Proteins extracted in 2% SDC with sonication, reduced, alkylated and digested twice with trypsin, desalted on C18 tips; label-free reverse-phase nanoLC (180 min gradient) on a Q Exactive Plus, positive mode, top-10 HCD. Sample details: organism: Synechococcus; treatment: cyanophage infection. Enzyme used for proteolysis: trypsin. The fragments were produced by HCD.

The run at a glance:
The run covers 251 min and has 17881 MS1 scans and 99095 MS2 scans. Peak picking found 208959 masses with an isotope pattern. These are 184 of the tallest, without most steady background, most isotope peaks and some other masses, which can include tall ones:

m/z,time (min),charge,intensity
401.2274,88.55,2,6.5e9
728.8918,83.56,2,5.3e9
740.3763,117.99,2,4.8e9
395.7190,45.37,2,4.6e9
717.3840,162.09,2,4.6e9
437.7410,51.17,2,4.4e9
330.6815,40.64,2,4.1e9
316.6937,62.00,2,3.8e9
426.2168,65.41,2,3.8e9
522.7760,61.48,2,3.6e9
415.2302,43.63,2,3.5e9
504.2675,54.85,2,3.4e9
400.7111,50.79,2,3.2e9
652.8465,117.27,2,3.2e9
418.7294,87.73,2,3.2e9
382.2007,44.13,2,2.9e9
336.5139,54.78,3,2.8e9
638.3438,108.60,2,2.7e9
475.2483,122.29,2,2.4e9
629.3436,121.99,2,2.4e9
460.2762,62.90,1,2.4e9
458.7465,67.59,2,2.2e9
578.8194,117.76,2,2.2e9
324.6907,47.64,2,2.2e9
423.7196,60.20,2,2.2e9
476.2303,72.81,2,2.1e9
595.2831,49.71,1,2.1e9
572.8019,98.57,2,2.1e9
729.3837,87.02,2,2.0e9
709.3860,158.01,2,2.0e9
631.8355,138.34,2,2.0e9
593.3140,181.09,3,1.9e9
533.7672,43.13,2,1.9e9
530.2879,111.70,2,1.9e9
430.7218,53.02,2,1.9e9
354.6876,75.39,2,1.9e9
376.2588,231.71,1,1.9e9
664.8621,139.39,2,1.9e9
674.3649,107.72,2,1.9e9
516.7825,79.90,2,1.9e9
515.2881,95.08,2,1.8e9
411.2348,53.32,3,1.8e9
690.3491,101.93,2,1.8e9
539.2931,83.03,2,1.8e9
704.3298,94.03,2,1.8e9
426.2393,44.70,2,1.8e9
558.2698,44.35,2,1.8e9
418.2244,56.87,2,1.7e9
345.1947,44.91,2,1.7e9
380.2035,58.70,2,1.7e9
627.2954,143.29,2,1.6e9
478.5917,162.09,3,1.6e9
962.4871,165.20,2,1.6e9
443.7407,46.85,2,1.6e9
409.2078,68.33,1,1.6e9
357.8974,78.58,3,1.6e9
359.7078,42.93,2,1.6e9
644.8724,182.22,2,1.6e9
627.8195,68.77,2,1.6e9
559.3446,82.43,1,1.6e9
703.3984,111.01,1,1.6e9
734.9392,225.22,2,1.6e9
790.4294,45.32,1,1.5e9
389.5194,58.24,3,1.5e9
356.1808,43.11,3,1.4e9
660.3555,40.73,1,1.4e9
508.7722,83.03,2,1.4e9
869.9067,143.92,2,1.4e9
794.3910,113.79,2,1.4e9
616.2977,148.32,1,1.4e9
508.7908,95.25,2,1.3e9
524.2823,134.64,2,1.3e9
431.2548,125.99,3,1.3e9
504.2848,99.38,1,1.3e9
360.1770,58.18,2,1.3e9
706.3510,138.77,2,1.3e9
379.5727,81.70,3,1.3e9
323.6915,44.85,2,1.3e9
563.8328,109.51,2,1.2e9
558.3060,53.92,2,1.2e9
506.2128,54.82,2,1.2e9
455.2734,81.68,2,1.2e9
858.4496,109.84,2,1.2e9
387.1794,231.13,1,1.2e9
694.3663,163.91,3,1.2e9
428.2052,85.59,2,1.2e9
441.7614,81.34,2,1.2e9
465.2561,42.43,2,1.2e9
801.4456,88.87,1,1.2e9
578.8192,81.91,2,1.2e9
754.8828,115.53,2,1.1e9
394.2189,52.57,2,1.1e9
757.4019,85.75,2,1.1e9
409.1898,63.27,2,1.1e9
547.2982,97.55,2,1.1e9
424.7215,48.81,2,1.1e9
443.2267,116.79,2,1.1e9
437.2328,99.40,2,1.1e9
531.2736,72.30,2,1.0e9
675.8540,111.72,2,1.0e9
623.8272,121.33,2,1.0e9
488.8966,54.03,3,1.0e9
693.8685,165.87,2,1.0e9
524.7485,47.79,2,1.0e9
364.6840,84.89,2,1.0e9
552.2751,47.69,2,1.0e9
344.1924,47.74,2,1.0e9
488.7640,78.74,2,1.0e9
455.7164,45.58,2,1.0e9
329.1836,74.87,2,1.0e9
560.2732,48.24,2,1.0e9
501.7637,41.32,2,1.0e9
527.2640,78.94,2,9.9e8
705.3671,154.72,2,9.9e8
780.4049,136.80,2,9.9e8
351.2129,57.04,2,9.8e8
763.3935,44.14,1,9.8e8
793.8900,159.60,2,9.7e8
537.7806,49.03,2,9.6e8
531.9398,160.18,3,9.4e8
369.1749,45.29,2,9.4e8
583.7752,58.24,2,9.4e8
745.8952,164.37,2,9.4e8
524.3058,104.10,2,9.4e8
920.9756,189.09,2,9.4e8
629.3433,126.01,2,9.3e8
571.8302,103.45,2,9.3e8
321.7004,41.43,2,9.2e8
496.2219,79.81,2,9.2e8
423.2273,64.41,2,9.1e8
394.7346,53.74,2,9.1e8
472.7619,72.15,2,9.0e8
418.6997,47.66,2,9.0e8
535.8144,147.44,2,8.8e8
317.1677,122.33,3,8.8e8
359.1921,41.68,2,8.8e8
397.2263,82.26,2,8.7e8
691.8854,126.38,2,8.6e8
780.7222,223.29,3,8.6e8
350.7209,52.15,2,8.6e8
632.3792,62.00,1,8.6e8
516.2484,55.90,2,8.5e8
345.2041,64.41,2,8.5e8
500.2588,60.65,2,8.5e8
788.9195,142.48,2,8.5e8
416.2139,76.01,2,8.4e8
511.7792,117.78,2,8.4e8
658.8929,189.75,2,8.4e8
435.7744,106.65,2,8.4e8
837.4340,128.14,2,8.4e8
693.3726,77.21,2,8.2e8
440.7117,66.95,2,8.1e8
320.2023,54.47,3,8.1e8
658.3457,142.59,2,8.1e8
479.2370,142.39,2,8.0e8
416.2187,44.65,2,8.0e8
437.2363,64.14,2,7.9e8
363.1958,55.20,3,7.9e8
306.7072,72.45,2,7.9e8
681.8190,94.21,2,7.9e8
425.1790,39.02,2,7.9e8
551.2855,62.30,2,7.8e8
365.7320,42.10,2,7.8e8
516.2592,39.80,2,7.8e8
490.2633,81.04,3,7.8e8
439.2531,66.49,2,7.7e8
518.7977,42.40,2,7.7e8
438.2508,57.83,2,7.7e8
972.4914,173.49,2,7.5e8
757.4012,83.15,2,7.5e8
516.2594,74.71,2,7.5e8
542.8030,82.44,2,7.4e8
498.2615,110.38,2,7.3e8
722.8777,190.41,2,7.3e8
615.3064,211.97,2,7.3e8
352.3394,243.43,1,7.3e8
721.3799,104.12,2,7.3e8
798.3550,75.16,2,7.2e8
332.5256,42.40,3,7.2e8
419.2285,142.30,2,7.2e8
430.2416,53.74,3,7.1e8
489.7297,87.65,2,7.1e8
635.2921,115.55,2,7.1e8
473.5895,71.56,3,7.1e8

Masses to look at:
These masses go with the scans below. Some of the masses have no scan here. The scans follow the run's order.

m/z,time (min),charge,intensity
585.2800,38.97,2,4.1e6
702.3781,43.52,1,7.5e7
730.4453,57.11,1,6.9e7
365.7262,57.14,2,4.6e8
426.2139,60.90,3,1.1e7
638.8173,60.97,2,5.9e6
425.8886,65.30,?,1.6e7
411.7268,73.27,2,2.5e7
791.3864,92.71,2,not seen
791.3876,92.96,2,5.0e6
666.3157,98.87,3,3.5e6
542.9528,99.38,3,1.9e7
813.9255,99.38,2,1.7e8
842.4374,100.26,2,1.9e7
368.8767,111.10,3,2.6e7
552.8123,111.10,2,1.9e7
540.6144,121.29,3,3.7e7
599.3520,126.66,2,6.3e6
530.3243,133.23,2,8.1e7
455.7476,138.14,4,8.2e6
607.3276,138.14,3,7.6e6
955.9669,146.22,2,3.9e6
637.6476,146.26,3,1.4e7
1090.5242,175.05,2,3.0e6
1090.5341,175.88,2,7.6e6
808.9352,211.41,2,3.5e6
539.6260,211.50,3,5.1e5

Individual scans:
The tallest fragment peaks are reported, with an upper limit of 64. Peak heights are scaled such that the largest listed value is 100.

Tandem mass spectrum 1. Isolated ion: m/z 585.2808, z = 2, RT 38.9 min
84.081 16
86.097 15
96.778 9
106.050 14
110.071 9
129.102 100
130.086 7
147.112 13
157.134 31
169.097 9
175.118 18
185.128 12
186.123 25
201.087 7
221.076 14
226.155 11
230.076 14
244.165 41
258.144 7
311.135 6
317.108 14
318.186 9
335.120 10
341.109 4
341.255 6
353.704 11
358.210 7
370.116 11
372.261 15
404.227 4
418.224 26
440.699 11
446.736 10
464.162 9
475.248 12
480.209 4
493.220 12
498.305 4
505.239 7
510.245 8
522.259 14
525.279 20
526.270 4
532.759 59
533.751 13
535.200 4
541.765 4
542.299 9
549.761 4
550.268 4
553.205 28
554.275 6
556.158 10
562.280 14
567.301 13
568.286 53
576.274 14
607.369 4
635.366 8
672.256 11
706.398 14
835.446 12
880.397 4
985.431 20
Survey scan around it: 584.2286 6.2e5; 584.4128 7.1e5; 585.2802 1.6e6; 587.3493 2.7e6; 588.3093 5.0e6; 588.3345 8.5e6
Peak identities: L/I immonium at 86.097; y1 at 106.050; H immonium at 110.071; a2 at 157.134; b2 at 185.128; y2 at 221.076; int(GGD) at 230.076; y4-H2O at 317.108; b5 2+ at 318.186; y4 at 335.120; b6 2+ at 353.704; b7 2+ at 418.224; b8 2+ at 446.736; y5 at 464.162; b9 2+ at 475.248; y9 2+ at 493.220; b4 at 498.305; b10 2+ at 532.759; y6 at 535.200; y10 2+ at 549.761; y10 2+ isotope at 550.268; prec-H2O 2+ at 576.274; a5 at 607.369; b5 at 635.366; y7 at 672.256; b6 at 706.398; b7 at 835.446; y9 at 985.431
Sequence: ALK[Carbamidomethyl]QHAEGGDS 75%; other 25%

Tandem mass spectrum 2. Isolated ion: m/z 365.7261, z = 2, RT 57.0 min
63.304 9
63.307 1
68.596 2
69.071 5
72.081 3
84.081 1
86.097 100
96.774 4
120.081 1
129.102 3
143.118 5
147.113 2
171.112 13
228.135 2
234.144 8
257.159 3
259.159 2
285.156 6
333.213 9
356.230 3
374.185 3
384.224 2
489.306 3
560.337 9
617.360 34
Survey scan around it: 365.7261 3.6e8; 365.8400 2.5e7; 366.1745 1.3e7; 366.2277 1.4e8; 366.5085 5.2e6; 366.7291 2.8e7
Peak identities: V immonium at 72.081; K-NH3 immonium at 84.081; L/I immonium at 86.097; y1-H2O at 129.102; a2 at 143.118; y1 at 147.113; b2 at 171.112; int(AGV) at 228.135; y2 at 234.144; int(GAGV) at 285.156; y3 at 333.213; y5 at 489.306; y6 at 560.337; y7 at 617.360
Sequence: IGAGVVSK 99%

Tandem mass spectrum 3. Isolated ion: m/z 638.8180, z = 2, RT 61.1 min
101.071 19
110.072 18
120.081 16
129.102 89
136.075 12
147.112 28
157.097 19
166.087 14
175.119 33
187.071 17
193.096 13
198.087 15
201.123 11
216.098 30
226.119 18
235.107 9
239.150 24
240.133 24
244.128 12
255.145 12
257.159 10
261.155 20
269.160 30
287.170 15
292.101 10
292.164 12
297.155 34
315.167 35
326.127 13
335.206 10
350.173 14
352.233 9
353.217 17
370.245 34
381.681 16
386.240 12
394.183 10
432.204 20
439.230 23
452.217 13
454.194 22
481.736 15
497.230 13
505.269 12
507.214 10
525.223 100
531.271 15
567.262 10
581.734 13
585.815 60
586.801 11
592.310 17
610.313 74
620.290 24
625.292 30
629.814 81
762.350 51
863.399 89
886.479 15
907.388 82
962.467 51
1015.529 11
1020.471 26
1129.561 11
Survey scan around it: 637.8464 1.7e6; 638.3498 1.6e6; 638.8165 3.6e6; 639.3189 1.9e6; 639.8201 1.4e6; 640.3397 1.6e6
Peak identities: a1 at 101.071; Y immonium at 136.075; y1 at 175.119; b2-H2O at 239.150; b2-NH3 at 240.133; b2 at 257.159; b3-H2O at 352.233; b3-NH3 at 353.217; b3 at 370.245; y4 at 452.217; y8 2+ at 454.194; y5 at 567.262; prec-H2O 2+ at 629.814; y8 at 907.388; y9 at 1020.471
Sequence: QKLPENN[Deamidated]GGYR 90%; QKLPEN[Deamidated]NGGYR 5%
Localization is not certain.

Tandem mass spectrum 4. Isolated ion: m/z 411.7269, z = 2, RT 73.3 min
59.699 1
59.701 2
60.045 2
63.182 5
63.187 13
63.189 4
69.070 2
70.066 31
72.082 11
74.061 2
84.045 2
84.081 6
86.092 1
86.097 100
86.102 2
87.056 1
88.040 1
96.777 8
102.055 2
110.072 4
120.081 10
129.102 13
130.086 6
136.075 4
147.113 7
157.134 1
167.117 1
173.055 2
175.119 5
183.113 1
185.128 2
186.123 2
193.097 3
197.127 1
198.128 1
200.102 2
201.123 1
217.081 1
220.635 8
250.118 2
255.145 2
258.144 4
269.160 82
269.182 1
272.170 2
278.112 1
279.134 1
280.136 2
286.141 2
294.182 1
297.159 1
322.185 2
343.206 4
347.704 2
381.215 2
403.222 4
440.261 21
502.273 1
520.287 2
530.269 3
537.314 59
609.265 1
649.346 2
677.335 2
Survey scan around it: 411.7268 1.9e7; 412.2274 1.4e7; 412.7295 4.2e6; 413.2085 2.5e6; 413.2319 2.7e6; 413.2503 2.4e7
Peak identities: P immonium at 70.066; L/I immonium at 86.097; a1 at 88.040; b2 at 173.055; y1 at 175.119; y4 2+ at 220.635; y2-NH3 at 255.145; a3 at 258.144; y5 2+ at 269.160; y2 at 272.170; b3 at 286.141; y3 at 343.206; y4 at 440.261; y5-NH3 at 520.287; y5 at 537.314
Sequence: DGIPPAPR 99%

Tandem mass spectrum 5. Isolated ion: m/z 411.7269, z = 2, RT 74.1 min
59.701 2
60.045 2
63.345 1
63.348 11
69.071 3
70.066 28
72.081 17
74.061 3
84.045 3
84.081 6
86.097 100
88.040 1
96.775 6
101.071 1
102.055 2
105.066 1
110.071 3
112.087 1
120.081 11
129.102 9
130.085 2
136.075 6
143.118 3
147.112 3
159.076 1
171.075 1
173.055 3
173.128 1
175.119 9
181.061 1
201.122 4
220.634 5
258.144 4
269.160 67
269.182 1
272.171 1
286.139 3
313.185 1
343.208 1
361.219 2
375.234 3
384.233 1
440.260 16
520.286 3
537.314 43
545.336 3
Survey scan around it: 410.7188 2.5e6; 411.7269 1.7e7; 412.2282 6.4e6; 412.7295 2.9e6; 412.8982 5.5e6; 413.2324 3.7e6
The same precursor as scan 4. Shared peaks include that scan's b3, y1, y2, y3, y4, y4 2+, y5 and y5 2+.
Peak identities: P immonium at 70.066; L/I immonium at 86.097; a1 at 88.040; R-NH3 immonium at 112.087; b2 at 173.055; y1 at 175.119; y4 2+ at 220.634; a3 at 258.144; y5 2+ at 269.160; y2 at 272.171; b3 at 286.139; y3 at 343.208; y4 at 440.260; y5-NH3 at 520.286; y5 at 537.314
Sequence: DGIPPAPR 99%

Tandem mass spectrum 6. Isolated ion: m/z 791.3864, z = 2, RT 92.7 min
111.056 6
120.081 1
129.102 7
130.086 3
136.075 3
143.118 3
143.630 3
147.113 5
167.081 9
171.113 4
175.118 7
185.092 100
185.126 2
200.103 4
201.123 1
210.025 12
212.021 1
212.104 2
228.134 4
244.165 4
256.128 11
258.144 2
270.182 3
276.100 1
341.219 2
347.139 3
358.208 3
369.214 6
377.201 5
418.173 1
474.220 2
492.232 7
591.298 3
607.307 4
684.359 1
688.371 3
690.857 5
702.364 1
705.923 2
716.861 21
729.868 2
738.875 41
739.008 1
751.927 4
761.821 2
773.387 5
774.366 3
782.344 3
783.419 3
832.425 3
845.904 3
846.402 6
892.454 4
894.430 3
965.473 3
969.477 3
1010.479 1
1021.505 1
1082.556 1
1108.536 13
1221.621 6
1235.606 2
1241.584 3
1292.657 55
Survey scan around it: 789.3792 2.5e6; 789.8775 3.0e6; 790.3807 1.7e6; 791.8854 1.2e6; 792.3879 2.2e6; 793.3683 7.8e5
Peak identities: y1-H2O at 129.102; y1-NH3 at 130.086; y1 at 147.113; y2-H2O at 258.144; y3 at 377.201; y4-H2O at 474.220; y4 at 492.232; y5 at 591.298; y8 at 892.454; y9 at 1021.505; y10 at 1108.536; y11 at 1221.621; y12 at 1292.657
Sequence: GTMAISESTLVDTEK 99%

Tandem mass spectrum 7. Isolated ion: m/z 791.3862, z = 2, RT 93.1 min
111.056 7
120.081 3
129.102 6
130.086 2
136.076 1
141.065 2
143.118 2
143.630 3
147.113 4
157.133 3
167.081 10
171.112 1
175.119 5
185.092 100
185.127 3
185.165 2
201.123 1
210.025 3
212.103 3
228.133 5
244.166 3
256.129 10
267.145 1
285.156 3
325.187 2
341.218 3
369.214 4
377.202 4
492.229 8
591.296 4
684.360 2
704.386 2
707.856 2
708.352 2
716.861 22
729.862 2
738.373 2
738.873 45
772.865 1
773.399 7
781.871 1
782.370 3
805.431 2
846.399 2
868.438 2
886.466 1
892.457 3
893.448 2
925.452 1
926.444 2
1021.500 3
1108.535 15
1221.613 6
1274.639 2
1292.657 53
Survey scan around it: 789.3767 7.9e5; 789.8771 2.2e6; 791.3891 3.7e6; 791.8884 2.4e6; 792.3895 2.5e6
The same precursor as scan 6 and at about the same time. The peaks in common include scan 6's y3, y4, y5, y8, y9, y10, y11 and y12.
Peak identities: y1-H2O at 129.102; y1-NH3 at 130.086; b2-H2O at 141.065; y1 at 147.113; y3 at 377.202; y4 at 492.229; y5 at 591.296; y6 at 704.386; y7 at 805.431; y8 at 892.457; y9 at 1021.500; y10 at 1108.535; y11 at 1221.613; y12-H2O at 1274.639; y12 at 1292.657
Sequence: GTMAISESTLVDTEK 99%

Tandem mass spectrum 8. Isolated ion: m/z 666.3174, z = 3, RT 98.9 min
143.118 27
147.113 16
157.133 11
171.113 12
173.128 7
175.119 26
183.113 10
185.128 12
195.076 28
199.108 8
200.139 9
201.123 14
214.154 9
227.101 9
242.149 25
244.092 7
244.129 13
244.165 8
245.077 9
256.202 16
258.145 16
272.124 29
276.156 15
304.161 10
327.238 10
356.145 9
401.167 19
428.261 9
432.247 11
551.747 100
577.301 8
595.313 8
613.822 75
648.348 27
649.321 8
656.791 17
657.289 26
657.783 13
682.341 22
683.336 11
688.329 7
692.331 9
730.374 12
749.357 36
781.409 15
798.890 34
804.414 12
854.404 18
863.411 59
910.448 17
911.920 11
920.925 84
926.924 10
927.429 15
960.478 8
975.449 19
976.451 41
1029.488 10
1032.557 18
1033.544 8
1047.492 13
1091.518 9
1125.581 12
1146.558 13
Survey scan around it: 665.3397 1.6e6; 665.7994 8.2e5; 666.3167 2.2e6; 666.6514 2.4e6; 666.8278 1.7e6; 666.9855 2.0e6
Peak identities: y1 at 147.113; a2 at 244.129; y2-H2O at 258.145; b2 at 272.124; y2 at 276.156; b3 at 401.167; y4 at 432.247; y5-H2O at 577.301; y5 at 595.313; y6 at 682.341; y12-H2O 2+ at 683.336; y12 2+ at 692.331; y13 2+ at 749.357; y7 at 781.409; y14 2+ at 798.890; y15-H2O 2+ at 854.404; y15 2+ at 863.411; y8 at 910.448; y16-H2O 2+ at 911.920; y16 2+ at 920.925; y10 at 1125.581
Sequence: [Carbamidomethyl]-VDEVNEESKEVSYGVEK 80%; other 20%

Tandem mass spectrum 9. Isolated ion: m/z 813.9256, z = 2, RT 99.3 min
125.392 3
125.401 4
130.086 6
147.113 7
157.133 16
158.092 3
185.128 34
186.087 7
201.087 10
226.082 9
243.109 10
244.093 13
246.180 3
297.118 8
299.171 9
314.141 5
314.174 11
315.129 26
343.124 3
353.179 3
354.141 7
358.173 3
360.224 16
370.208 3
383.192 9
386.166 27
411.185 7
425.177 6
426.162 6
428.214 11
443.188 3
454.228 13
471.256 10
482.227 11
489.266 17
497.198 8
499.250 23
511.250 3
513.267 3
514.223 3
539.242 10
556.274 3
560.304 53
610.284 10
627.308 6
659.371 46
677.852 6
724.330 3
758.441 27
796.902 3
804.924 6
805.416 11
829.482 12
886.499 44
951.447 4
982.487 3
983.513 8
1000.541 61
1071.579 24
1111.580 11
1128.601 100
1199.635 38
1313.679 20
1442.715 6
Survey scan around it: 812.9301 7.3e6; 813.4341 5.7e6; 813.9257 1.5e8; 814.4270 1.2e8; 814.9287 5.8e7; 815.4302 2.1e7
Peak identities: y1-NH3 at 130.086; y1 at 147.113; a2 at 157.133; int(NA-CO) at 158.092; b2 at 185.128; int(NA) at 186.087; int(AE) at 201.087; int(EN-H2O) at 226.082; int(NAG) at 243.109; int(EN) at 244.093; y2 at 246.180; int(AEN-H2O) at 297.118; b3 at 314.174; int(AEN) at 315.129; y3 at 360.224; int(AENA) at 386.166; b4-NH3 at 411.185; b4 at 428.214; y4-H2O at 471.256; b5-NH3 at 482.227; y4 at 489.266; b5 at 499.250; b6-NH3 at 539.242; b6 at 556.274; y5 at 560.304; b7-NH3 at 610.284; b7 at 627.308; y6 at 659.371; b8-NH3 at 724.330; y7 at 758.441; prec-H2O 2+ at 804.924; prec-NH3 2+ at 805.416; y8 at 829.482; y9 at 886.499; b11-NH3 at 951.447; y10-NH3 at 983.513; y10 at 1000.541; y11 at 1071.579; y12-NH3 at 1111.580; y12 at 1128.601; y13 at 1199.635; y14 at 1313.679; y15 at 1442.715
Sequence: IAENAGANGAVVAENVK 99%

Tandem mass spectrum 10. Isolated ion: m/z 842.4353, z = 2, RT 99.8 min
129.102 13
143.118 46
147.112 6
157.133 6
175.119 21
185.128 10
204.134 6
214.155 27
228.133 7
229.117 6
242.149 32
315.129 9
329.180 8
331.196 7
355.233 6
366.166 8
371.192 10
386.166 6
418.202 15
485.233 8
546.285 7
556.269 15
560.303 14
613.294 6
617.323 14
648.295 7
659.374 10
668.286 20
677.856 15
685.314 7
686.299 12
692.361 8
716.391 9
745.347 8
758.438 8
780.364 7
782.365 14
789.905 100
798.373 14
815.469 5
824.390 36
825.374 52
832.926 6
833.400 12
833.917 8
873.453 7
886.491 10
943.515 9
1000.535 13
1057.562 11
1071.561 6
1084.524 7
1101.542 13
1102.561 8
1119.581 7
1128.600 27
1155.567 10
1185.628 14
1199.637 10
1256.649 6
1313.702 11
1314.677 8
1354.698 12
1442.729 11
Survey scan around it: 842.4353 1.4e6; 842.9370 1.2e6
Against scan 9, this peptide measures about 57.02 Da heavier. Shared peaks include that scan's y6, y7, y9, y10, y11, y12, y13 and y15. Moved by the same mass: scan 9's b2 to 242.149, b3 to 371.192, b4 to 485.233, b5 to 556.269, b6 to 613.294.
Peak identities: y1-H2O at 129.102; a1 at 143.118; y1 at 147.112; a2 at 214.155; int(GAV) at 228.133; b2 at 242.149; int(AEN) at 315.129; b3 at 371.192; int(AENA) at 386.166; b4 at 485.233; b5 at 556.269; y5 at 560.303; b6 at 613.294; y6 at 659.374; y7 at 758.438; b8-H2O at 780.364; b8 at 798.373; prec-NH3 2+ at 833.917; y9 at 886.491; y10 at 1000.535; y11 at 1071.561; y12 at 1128.600; y13 at 1199.637; y15 at 1442.729
Sequence: [Carbamidomethyl]-IAENAGANGAVVAENVK 70%; other 30%

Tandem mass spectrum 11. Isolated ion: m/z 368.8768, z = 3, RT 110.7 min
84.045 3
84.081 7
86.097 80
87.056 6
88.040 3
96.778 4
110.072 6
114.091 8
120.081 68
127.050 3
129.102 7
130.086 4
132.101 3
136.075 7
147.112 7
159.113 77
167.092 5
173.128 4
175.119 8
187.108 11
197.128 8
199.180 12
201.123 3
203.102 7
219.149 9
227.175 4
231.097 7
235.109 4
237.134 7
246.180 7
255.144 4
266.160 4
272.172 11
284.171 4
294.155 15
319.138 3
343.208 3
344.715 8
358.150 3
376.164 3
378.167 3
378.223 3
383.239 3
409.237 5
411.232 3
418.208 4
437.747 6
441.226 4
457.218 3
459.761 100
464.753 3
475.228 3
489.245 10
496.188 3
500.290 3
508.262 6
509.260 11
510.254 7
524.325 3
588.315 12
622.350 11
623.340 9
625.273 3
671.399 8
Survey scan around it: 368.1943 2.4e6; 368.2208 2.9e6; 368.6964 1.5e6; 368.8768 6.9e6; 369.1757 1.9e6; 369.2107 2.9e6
Peak identities: E-H2O immonium at 84.045; L/I immonium at 86.097; F immonium at 120.081; a2 at 159.113; int(VT-CO) at 173.128; y1 at 175.119; b2 at 187.108; int(VT) at 201.123; int(TE-CO) at 203.102; int(TE) at 231.097; y2-NH3 at 255.144; y2 at 272.172; y5 2+ at 344.715; int(TEF) at 378.167; y6 2+ at 409.237; y7 2+ at 459.761; y8-H2O 2+ at 500.290; y4-NH3 at 524.325; y5-NH3 at 671.399
Sequence: SVTEFLRPR 98%

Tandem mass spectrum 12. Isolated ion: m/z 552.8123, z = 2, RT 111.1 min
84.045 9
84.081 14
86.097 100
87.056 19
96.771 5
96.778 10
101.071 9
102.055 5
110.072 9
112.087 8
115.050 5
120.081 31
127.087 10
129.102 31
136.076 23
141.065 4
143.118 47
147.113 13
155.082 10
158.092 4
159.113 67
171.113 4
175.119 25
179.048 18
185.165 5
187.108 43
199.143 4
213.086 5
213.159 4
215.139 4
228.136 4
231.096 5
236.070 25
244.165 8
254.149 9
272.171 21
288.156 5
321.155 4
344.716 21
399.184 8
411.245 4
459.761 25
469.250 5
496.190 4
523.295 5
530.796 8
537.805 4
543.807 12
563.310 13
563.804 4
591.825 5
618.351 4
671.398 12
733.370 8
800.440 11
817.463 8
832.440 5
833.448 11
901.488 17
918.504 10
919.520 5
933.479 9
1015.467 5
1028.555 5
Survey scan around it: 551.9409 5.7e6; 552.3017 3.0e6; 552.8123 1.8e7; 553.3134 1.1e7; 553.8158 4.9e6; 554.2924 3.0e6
Same neutral mass as scan 11, at another charge and at about the same time. The peaks in common include that scan's b2, y1, y2, y5 2+ and y7 2+.
Peak identities: E-H2O immonium at 84.045; L/I immonium at 86.097; E immonium at 102.055; R-NH3 immonium at 112.087; F immonium at 120.081; y1-NH3 at 158.092; a2 at 159.113; y1 at 175.119; b2 at 187.108; int(TE-H2O) at 213.086; int(TE) at 231.096; y2 at 272.171; b3 at 288.156; y5 2+ at 344.716; b4-H2O at 399.184; y3-NH3 at 411.245; y7 2+ at 459.761; prec-H2O 2+ at 543.807; y5-NH3 at 671.398; y6-NH3 at 800.440; y6 at 817.463; b7 at 833.448; y7-NH3 at 901.488
Sequence: SVTEFLRPR 99%

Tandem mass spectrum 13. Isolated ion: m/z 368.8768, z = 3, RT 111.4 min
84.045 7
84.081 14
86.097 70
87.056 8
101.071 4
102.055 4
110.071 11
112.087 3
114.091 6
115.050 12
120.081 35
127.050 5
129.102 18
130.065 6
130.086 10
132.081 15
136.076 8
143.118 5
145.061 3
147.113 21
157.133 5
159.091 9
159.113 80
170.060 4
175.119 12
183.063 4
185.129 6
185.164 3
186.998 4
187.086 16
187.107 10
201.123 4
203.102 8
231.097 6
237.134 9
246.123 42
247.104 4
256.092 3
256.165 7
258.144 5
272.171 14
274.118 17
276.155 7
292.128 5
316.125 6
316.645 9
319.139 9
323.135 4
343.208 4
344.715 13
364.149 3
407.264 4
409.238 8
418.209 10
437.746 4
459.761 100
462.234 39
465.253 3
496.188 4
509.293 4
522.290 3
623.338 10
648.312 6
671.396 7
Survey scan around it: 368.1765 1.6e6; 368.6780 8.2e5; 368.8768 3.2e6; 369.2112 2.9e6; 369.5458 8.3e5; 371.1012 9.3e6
Same precursor as scan 11. Recurring here: scan 11's b2, y1, y2, y5 2+, y6 2+ and y7 2+.
Peak identities: E-H2O immonium at 84.045; L/I immonium at 86.097; E immonium at 102.055; R-NH3 immonium at 112.087; F immonium at 120.081; a2 at 159.113; y1 at 175.119; b2 at 187.107; int(VT) at 201.123; int(TE-CO) at 203.102; int(TE) at 231.097; y2 at 272.171; y5 2+ at 344.715; y6 2+ at 409.238; y7 2+ at 459.761; y8 2+ at 509.293; y5-NH3 at 671.396
Sequence: SVTEFLRPR 99%

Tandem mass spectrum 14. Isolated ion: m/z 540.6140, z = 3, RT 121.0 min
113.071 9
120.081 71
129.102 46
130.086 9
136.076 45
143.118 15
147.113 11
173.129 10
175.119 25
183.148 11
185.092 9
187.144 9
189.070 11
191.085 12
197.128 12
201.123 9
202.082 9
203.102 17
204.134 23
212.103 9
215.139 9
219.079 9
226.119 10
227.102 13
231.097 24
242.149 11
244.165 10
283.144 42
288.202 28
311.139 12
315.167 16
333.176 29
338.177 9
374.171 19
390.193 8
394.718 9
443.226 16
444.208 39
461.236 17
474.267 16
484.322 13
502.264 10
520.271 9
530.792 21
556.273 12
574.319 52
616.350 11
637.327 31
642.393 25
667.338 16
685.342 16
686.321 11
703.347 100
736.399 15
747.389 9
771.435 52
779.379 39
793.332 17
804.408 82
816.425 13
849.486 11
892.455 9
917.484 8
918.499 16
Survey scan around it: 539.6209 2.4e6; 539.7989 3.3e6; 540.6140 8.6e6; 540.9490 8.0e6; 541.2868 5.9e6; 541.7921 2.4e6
Peak identities: F immonium at 120.081; y1-H2O at 129.102; y1-NH3 at 130.086; y1 at 147.113; int(IT-CO) at 187.144; int(IT-H2O) at 197.128; b2 at 202.082; int(TE-CO) at 203.102; int(IT) at 215.139; int(PE) at 227.102; int(TE) at 231.097; int(IQ) at 242.149; y2-H2O at 315.167; y2 at 333.176; int(PEF) at 374.171; y3-H2O at 443.226; y3-NH3 at 444.208; y3 at 461.236; int(KPEF) at 502.264; b5 at 556.273; y4 at 574.319; b6 at 703.347; y6 at 804.408; b7 at 816.425
Sequence: SNKPEFITEIQE[Carbamidomethyl]K 75%; other 25%

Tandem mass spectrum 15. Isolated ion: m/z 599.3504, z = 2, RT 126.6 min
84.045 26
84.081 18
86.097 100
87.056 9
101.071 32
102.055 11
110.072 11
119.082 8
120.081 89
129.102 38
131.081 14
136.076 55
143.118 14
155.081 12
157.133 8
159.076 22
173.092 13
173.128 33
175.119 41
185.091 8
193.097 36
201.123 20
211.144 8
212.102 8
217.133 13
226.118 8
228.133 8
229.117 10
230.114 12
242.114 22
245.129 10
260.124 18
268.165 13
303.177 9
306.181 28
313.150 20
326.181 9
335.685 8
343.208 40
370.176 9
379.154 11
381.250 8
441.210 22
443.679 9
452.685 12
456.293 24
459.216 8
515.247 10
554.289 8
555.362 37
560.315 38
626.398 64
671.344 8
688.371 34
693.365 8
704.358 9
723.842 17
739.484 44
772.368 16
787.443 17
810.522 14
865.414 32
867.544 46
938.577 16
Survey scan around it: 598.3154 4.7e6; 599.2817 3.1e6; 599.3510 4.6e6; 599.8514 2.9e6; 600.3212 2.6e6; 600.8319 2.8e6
Peak identities: L/I immonium at 86.097; a2 at 131.081; int(AT-H2O) at 155.081; b2 at 159.076; int(AT) at 173.092; y1 at 175.119; int(IP) at 211.144; int(TAG-H2O) at 212.102; int(TAG) at 230.114; b3-H2O at 242.114; b3 at 260.124; b4-H2O at 313.150; y3-NH3 at 326.181; y3 at 343.208; b5-H2O at 370.176; int(AVIP) at 381.250; b6-H2O at 441.210; y4 at 456.293; b6 at 459.216; b7-H2O at 554.289; y5 at 555.362; y6 at 626.398; y7 at 739.484; y8 at 810.522; y9 at 867.544; y10 at 938.577
Sequence: SATAGALAVIPAR 99%

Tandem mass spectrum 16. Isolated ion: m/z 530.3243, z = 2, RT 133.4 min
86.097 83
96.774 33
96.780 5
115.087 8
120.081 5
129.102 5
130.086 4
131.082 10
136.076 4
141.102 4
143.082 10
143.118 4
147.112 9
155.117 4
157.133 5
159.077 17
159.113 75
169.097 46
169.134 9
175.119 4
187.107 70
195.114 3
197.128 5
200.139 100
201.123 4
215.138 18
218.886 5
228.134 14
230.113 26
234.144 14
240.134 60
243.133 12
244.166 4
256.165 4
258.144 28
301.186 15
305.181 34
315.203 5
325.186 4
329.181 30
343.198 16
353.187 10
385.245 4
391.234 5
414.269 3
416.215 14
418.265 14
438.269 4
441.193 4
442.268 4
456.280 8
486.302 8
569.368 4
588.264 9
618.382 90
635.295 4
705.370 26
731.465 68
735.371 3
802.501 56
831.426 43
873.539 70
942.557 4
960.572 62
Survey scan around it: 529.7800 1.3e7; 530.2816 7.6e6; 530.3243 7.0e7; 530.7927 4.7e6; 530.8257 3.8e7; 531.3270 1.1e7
Peak identities: L/I immonium at 86.097; int(AA-CO) at 115.087; y1-H2O at 129.102; y1-NH3 at 130.086; int(SA-CO) at 131.082; int(AA) at 143.082; y1 at 147.112; int(SA) at 159.077; a2 at 159.113; b2-H2O at 169.097; b2 at 187.107; int(IS) at 201.123; int(SAA) at 230.113; y2 at 234.144; b3-H2O at 240.134; int(AAI) at 256.165; b3 at 258.144; a4 at 301.186; y3 at 305.181; b4 at 329.181; int(SAAI) at 343.198; int(AISL) at 385.245; a5 at 414.269; y4 at 418.265; b5 at 442.268; y6 at 618.382; y7 at 731.465; y8 at 802.501; y9 at 873.539; y10-H2O at 942.557; y10 at 960.572
Sequence: VSAAISLIASK 99%

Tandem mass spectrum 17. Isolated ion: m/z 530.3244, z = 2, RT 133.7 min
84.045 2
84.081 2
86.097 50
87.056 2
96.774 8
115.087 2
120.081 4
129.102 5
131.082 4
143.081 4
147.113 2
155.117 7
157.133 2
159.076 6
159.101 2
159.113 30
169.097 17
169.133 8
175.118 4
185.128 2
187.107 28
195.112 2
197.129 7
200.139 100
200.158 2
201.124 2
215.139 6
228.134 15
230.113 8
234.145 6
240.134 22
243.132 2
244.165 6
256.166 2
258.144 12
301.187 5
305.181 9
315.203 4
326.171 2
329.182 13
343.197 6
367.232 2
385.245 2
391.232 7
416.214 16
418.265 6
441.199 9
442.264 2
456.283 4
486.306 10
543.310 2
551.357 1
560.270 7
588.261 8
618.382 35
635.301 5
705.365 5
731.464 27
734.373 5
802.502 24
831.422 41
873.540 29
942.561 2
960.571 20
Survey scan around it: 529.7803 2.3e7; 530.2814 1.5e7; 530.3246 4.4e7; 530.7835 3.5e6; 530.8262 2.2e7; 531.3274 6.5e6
The same precursor as scan 16 and at about the same time. The peaks in common include that scan's y2, y3, y4, y6, y7, y8, y9 and y10.
Peak identities: K-NH3 immonium at 84.081; L/I immonium at 86.097; int(AA-CO) at 115.087; y1-H2O at 129.102; int(SA-CO) at 131.082; int(AA) at 143.081; y1 at 147.113; int(AI-CO) at 157.133; int(SA) at 159.076; a2 at 159.113; b2-H2O at 169.097; int(AI) at 185.128; b2 at 187.107; int(IS) at 201.124; int(SAA) at 230.113; y2 at 234.145; b3-H2O at 240.134; int(AAI) at 256.166; b3 at 258.144; a4 at 301.187; y3 at 305.181; b4 at 329.182; int(SAAI) at 343.197; int(AISL) at 385.245; y4 at 418.265; b5 at 442.264; y6 at 618.382; y7 at 731.464; y8 at 802.502; y9 at 873.540; y10-H2O at 942.561; y10 at 960.571
Sequence: VSAAISLIASK 99%

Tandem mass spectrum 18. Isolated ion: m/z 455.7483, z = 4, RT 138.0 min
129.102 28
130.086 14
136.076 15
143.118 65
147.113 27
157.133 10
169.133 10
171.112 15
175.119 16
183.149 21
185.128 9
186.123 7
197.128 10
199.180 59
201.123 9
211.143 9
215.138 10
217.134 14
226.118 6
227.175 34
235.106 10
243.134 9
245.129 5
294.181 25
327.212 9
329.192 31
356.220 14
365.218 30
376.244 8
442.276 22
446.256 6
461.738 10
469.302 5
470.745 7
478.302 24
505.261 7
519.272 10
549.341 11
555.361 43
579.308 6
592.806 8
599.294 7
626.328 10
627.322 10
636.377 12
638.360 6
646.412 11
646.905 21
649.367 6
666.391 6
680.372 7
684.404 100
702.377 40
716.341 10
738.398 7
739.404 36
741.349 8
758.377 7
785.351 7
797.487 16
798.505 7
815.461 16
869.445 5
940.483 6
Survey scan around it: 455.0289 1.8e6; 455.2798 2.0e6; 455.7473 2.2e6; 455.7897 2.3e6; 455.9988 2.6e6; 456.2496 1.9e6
Peak identities: y1-H2O at 129.102; y1-NH3 at 130.086; a2 at 143.118; y1 at 147.113; b2 at 171.112; y2 at 294.181; b3 at 327.212; y3 at 365.218; b9-H2O 2+ at 461.738; b9 2+ at 470.745; y4 at 478.302; b10 2+ at 519.272; y5 at 549.341; b11 2+ at 592.806; b6 at 626.328; b12-H2O 2+ at 627.322; y6 at 636.377; b7 at 741.349; b8 at 869.445; b9 at 940.483
Sequence: AVRPSDDKAPFSALAFK 99%

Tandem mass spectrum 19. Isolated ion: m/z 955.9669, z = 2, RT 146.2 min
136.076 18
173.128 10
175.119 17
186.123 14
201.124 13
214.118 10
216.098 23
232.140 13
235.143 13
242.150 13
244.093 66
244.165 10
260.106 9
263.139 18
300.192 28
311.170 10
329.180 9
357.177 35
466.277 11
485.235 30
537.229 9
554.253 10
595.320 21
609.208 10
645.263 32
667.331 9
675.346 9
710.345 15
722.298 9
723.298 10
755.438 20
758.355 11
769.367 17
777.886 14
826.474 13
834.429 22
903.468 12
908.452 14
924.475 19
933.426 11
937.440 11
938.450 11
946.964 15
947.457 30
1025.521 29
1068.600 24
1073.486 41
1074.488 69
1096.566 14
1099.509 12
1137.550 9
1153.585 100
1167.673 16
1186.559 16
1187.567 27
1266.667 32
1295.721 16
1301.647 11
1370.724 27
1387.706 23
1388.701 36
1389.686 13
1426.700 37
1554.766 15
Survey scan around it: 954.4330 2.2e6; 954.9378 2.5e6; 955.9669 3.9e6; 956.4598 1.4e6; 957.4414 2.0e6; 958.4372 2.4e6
Peak identities: Y immonium at 136.076; a2 at 216.098; int(LQ) at 242.150; b2 at 244.093; a3 at 329.180; b3 at 357.177; y3 at 466.277; b4 at 485.235; y4 at 595.320; b5 at 645.263; y5 at 710.345; b6 at 758.355; y13-NH3 2+ at 769.367; y13 2+ at 777.886; y14 2+ at 834.429; y7 at 924.475; prec-H2O 2+ at 946.964; prec-NH3 2+ at 947.457; y8 at 1025.521; y9 at 1096.566; y10 at 1153.585; y11 at 1266.667; y12 at 1426.700; y13 at 1554.766
Sequence: [Carbamidomethyl]-GELQC[Carbamidomethyl]IGATTLDEYRK 70%; other 30%

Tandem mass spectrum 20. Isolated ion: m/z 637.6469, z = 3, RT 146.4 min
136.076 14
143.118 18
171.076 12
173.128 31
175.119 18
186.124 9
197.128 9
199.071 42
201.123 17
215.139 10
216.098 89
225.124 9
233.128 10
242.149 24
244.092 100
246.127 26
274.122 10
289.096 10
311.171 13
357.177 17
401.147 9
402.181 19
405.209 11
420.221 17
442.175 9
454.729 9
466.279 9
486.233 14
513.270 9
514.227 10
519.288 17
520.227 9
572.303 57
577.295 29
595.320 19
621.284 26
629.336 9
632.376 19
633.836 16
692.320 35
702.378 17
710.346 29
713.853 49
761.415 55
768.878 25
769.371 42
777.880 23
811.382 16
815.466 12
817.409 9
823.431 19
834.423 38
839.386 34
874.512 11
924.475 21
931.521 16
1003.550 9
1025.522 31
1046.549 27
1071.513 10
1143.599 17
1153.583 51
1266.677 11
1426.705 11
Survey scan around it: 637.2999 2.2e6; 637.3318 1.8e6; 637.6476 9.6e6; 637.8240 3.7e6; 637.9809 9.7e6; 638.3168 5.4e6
Peak identities: Y immonium at 136.076; int(TL-H2O) at 197.128; int(TL) at 215.139; a2 at 216.098; int(LQ) at 242.149; b2 at 244.092; int(C[Carbamidomethyl]I-CO) at 246.127; int(C[Carbamidomethyl]I) at 274.122; int(QC[Carbamidomethyl]) at 289.096; b3 at 357.177; int(LQC[Carbamidomethyl]) at 402.181; y3 at 466.279; y8 2+ at 513.270; y10 2+ at 577.295; y4 at 595.320; y11 2+ at 633.836; y5 at 710.346; y12 2+ at 713.853; y13-H2O 2+ at 768.878; y13-NH3 2+ at 769.371; y13 2+ at 777.880; y6 at 823.431; y14 2+ at 834.423; y7 at 924.475; y8 at 1025.522; y10 at 1153.583; y11 at 1266.677; y12 at 1426.705
Sequence: [Carbamidomethyl]-GELQC[Carbamidomethyl]IGATTLDEYRK 50%; GE[Carbamidomethyl]LQC[Carbamidomethyl]IGATTLDEYRK 20%; other 30%
Localization is not certain.

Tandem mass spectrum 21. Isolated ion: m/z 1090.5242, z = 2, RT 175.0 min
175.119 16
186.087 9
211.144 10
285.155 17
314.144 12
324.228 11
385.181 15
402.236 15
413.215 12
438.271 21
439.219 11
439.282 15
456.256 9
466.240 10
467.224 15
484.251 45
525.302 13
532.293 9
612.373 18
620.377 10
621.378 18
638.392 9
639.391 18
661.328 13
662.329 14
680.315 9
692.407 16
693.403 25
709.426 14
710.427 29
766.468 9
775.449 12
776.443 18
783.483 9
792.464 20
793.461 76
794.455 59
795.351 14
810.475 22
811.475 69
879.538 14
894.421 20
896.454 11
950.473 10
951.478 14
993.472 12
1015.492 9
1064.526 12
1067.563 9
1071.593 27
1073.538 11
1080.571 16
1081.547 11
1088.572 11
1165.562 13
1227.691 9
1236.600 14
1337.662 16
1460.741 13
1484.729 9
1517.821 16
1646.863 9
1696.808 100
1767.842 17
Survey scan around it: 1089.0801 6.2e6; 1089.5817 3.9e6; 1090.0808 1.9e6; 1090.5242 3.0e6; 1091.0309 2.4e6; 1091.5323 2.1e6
Peak identities: b3 at 285.155; int(GQQ) at 314.144; int(GQQA) at 385.181; b4 at 413.215; a5 at 456.256; b5-H2O at 466.240; b5-NH3 at 467.224; b5 at 484.251; y5 at 680.315; y6 at 795.351; y7 at 894.421; b10 at 1015.492; y9 at 1064.526; y10 at 1165.562; y11 at 1236.600; y12 at 1337.662; y13 at 1484.729; y15 at 1696.808; y16 at 1767.842
Sequence: VGQQAPDFTATAVVDQEFKE 99%

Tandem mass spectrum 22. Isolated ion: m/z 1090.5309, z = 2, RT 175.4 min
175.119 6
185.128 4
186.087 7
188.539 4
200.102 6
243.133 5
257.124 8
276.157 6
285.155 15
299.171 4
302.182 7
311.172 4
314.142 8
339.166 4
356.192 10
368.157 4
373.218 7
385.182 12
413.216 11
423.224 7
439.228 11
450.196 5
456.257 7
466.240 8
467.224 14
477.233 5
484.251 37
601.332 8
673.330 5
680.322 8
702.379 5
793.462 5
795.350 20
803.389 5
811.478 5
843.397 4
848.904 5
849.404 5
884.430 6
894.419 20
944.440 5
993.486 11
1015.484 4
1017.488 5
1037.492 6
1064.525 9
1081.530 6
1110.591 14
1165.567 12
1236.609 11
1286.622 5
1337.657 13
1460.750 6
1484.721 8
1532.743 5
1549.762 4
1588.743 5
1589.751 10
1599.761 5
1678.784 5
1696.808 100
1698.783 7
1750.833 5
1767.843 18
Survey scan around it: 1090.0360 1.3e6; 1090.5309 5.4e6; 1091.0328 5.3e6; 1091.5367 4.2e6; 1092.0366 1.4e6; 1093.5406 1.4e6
The same precursor as scan 21 and at about the same time. Recurring here: scan 21's y7, y9, y10, y11, y12, y13, y15 and y16.
Peak identities: int(GQ) at 186.087; int(QA) at 200.102; int(QQ) at 257.124; y2 at 276.157; b3 at 285.155; int(GQQA) at 385.182; b4 at 413.216; y3 at 423.224; a5 at 456.257; b5-H2O at 466.240; b5-NH3 at 467.224; b5 at 484.251; y5 at 680.322; y6 at 795.350; b8 at 843.397; y15 2+ at 848.904; y15 2+ isotope at 849.404; y16 2+ at 884.430; y7 at 894.419; b9 at 944.440; y8 at 993.486; b10 at 1015.484; y9 at 1064.525; prec-H2O 2+ at 1081.530; y10 at 1165.567; y11 at 1236.609; y12 at 1337.657; y13 at 1484.721; y14 at 1599.761; y15-H2O at 1678.784; y15 at 1696.808; y16 at 1767.843
Sequence: VGQQAPDFTATAVVDQEFKE 99%

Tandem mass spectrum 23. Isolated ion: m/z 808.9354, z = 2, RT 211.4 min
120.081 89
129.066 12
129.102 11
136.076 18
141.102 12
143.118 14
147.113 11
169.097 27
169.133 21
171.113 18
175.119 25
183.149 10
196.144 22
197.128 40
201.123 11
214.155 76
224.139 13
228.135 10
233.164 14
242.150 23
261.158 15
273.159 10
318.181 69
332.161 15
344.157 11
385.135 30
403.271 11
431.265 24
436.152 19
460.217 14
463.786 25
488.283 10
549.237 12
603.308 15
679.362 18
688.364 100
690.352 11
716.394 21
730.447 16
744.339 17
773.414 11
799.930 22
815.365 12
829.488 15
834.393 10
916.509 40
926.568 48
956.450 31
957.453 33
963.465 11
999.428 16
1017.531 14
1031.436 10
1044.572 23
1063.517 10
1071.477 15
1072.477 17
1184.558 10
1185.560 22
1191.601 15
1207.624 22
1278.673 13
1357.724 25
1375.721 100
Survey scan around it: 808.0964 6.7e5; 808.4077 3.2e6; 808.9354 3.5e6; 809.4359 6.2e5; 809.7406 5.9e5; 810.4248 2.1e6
Peak identities: Y immonium at 136.076; y1 at 175.119; a2 at 214.155; b2-H2O at 224.139; b2 at 242.150; int(PAY) at 332.161; int(PAYQ) at 460.217; y4 at 488.283; y5 at 603.308; y12-H2O 2+ at 679.362; y12 2+ at 688.364; y6 at 716.394; prec-H2O 2+ at 799.930; y8 at 916.509; y9 at 1044.572; y10 at 1207.624; y11 at 1278.673; y12 at 1375.721
Sequence: QIPAYQSLIDEALR 99%

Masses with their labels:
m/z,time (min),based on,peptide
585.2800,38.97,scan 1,ALK[Carbamidomethyl]QHAEGGDS (uncertain)
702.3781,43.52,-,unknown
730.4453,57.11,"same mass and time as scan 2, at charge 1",IGAGVVSK
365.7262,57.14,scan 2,IGAGVVSK
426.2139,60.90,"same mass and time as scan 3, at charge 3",QKLPENN[Deamidated]GGYR (site uncertain)
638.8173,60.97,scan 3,QKLPENN[Deamidated]GGYR (site uncertain)
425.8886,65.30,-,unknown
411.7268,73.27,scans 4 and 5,DGIPPAPR
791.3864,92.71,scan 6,GTMAISESTLVDTEK
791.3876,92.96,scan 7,GTMAISESTLVDTEK
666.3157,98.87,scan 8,[Carbamidomethyl]-VDEVNEESKEVSYGVEK (uncertain)
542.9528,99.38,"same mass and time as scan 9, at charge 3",IAENAGANGAVVAENVK
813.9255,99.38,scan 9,IAENAGANGAVVAENVK
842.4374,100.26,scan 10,[Carbamidomethyl]-IAENAGANGAVVAENVK (uncertain)
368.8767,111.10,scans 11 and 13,SVTEFLRPR
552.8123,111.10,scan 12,SVTEFLRPR
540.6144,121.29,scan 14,SNKPEFITEIQE[Carbamidomethyl]K (uncertain)
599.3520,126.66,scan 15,SATAGALAVIPAR
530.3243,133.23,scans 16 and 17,VSAAISLIASK
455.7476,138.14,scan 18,AVRPSDDKAPFSALAFK
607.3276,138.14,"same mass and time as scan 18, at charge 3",AVRPSDDKAPFSALAFK
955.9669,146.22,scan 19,[Carbamidomethyl]-GELQC[Carbamidomethyl]IGATTLDEYRK (uncertain)
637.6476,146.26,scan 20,[Carbamidomethyl]-GELQC[Carbamidomethyl]IGATTLDEYRK (only a guess)
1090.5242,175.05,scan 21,VGQQAPDFTATAVVDQEFKE
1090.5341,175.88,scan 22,VGQQAPDFTATAVVDQEFKE
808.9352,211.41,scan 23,QIPAYQSLIDEALR
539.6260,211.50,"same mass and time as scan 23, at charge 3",QIPAYQSLIDEALR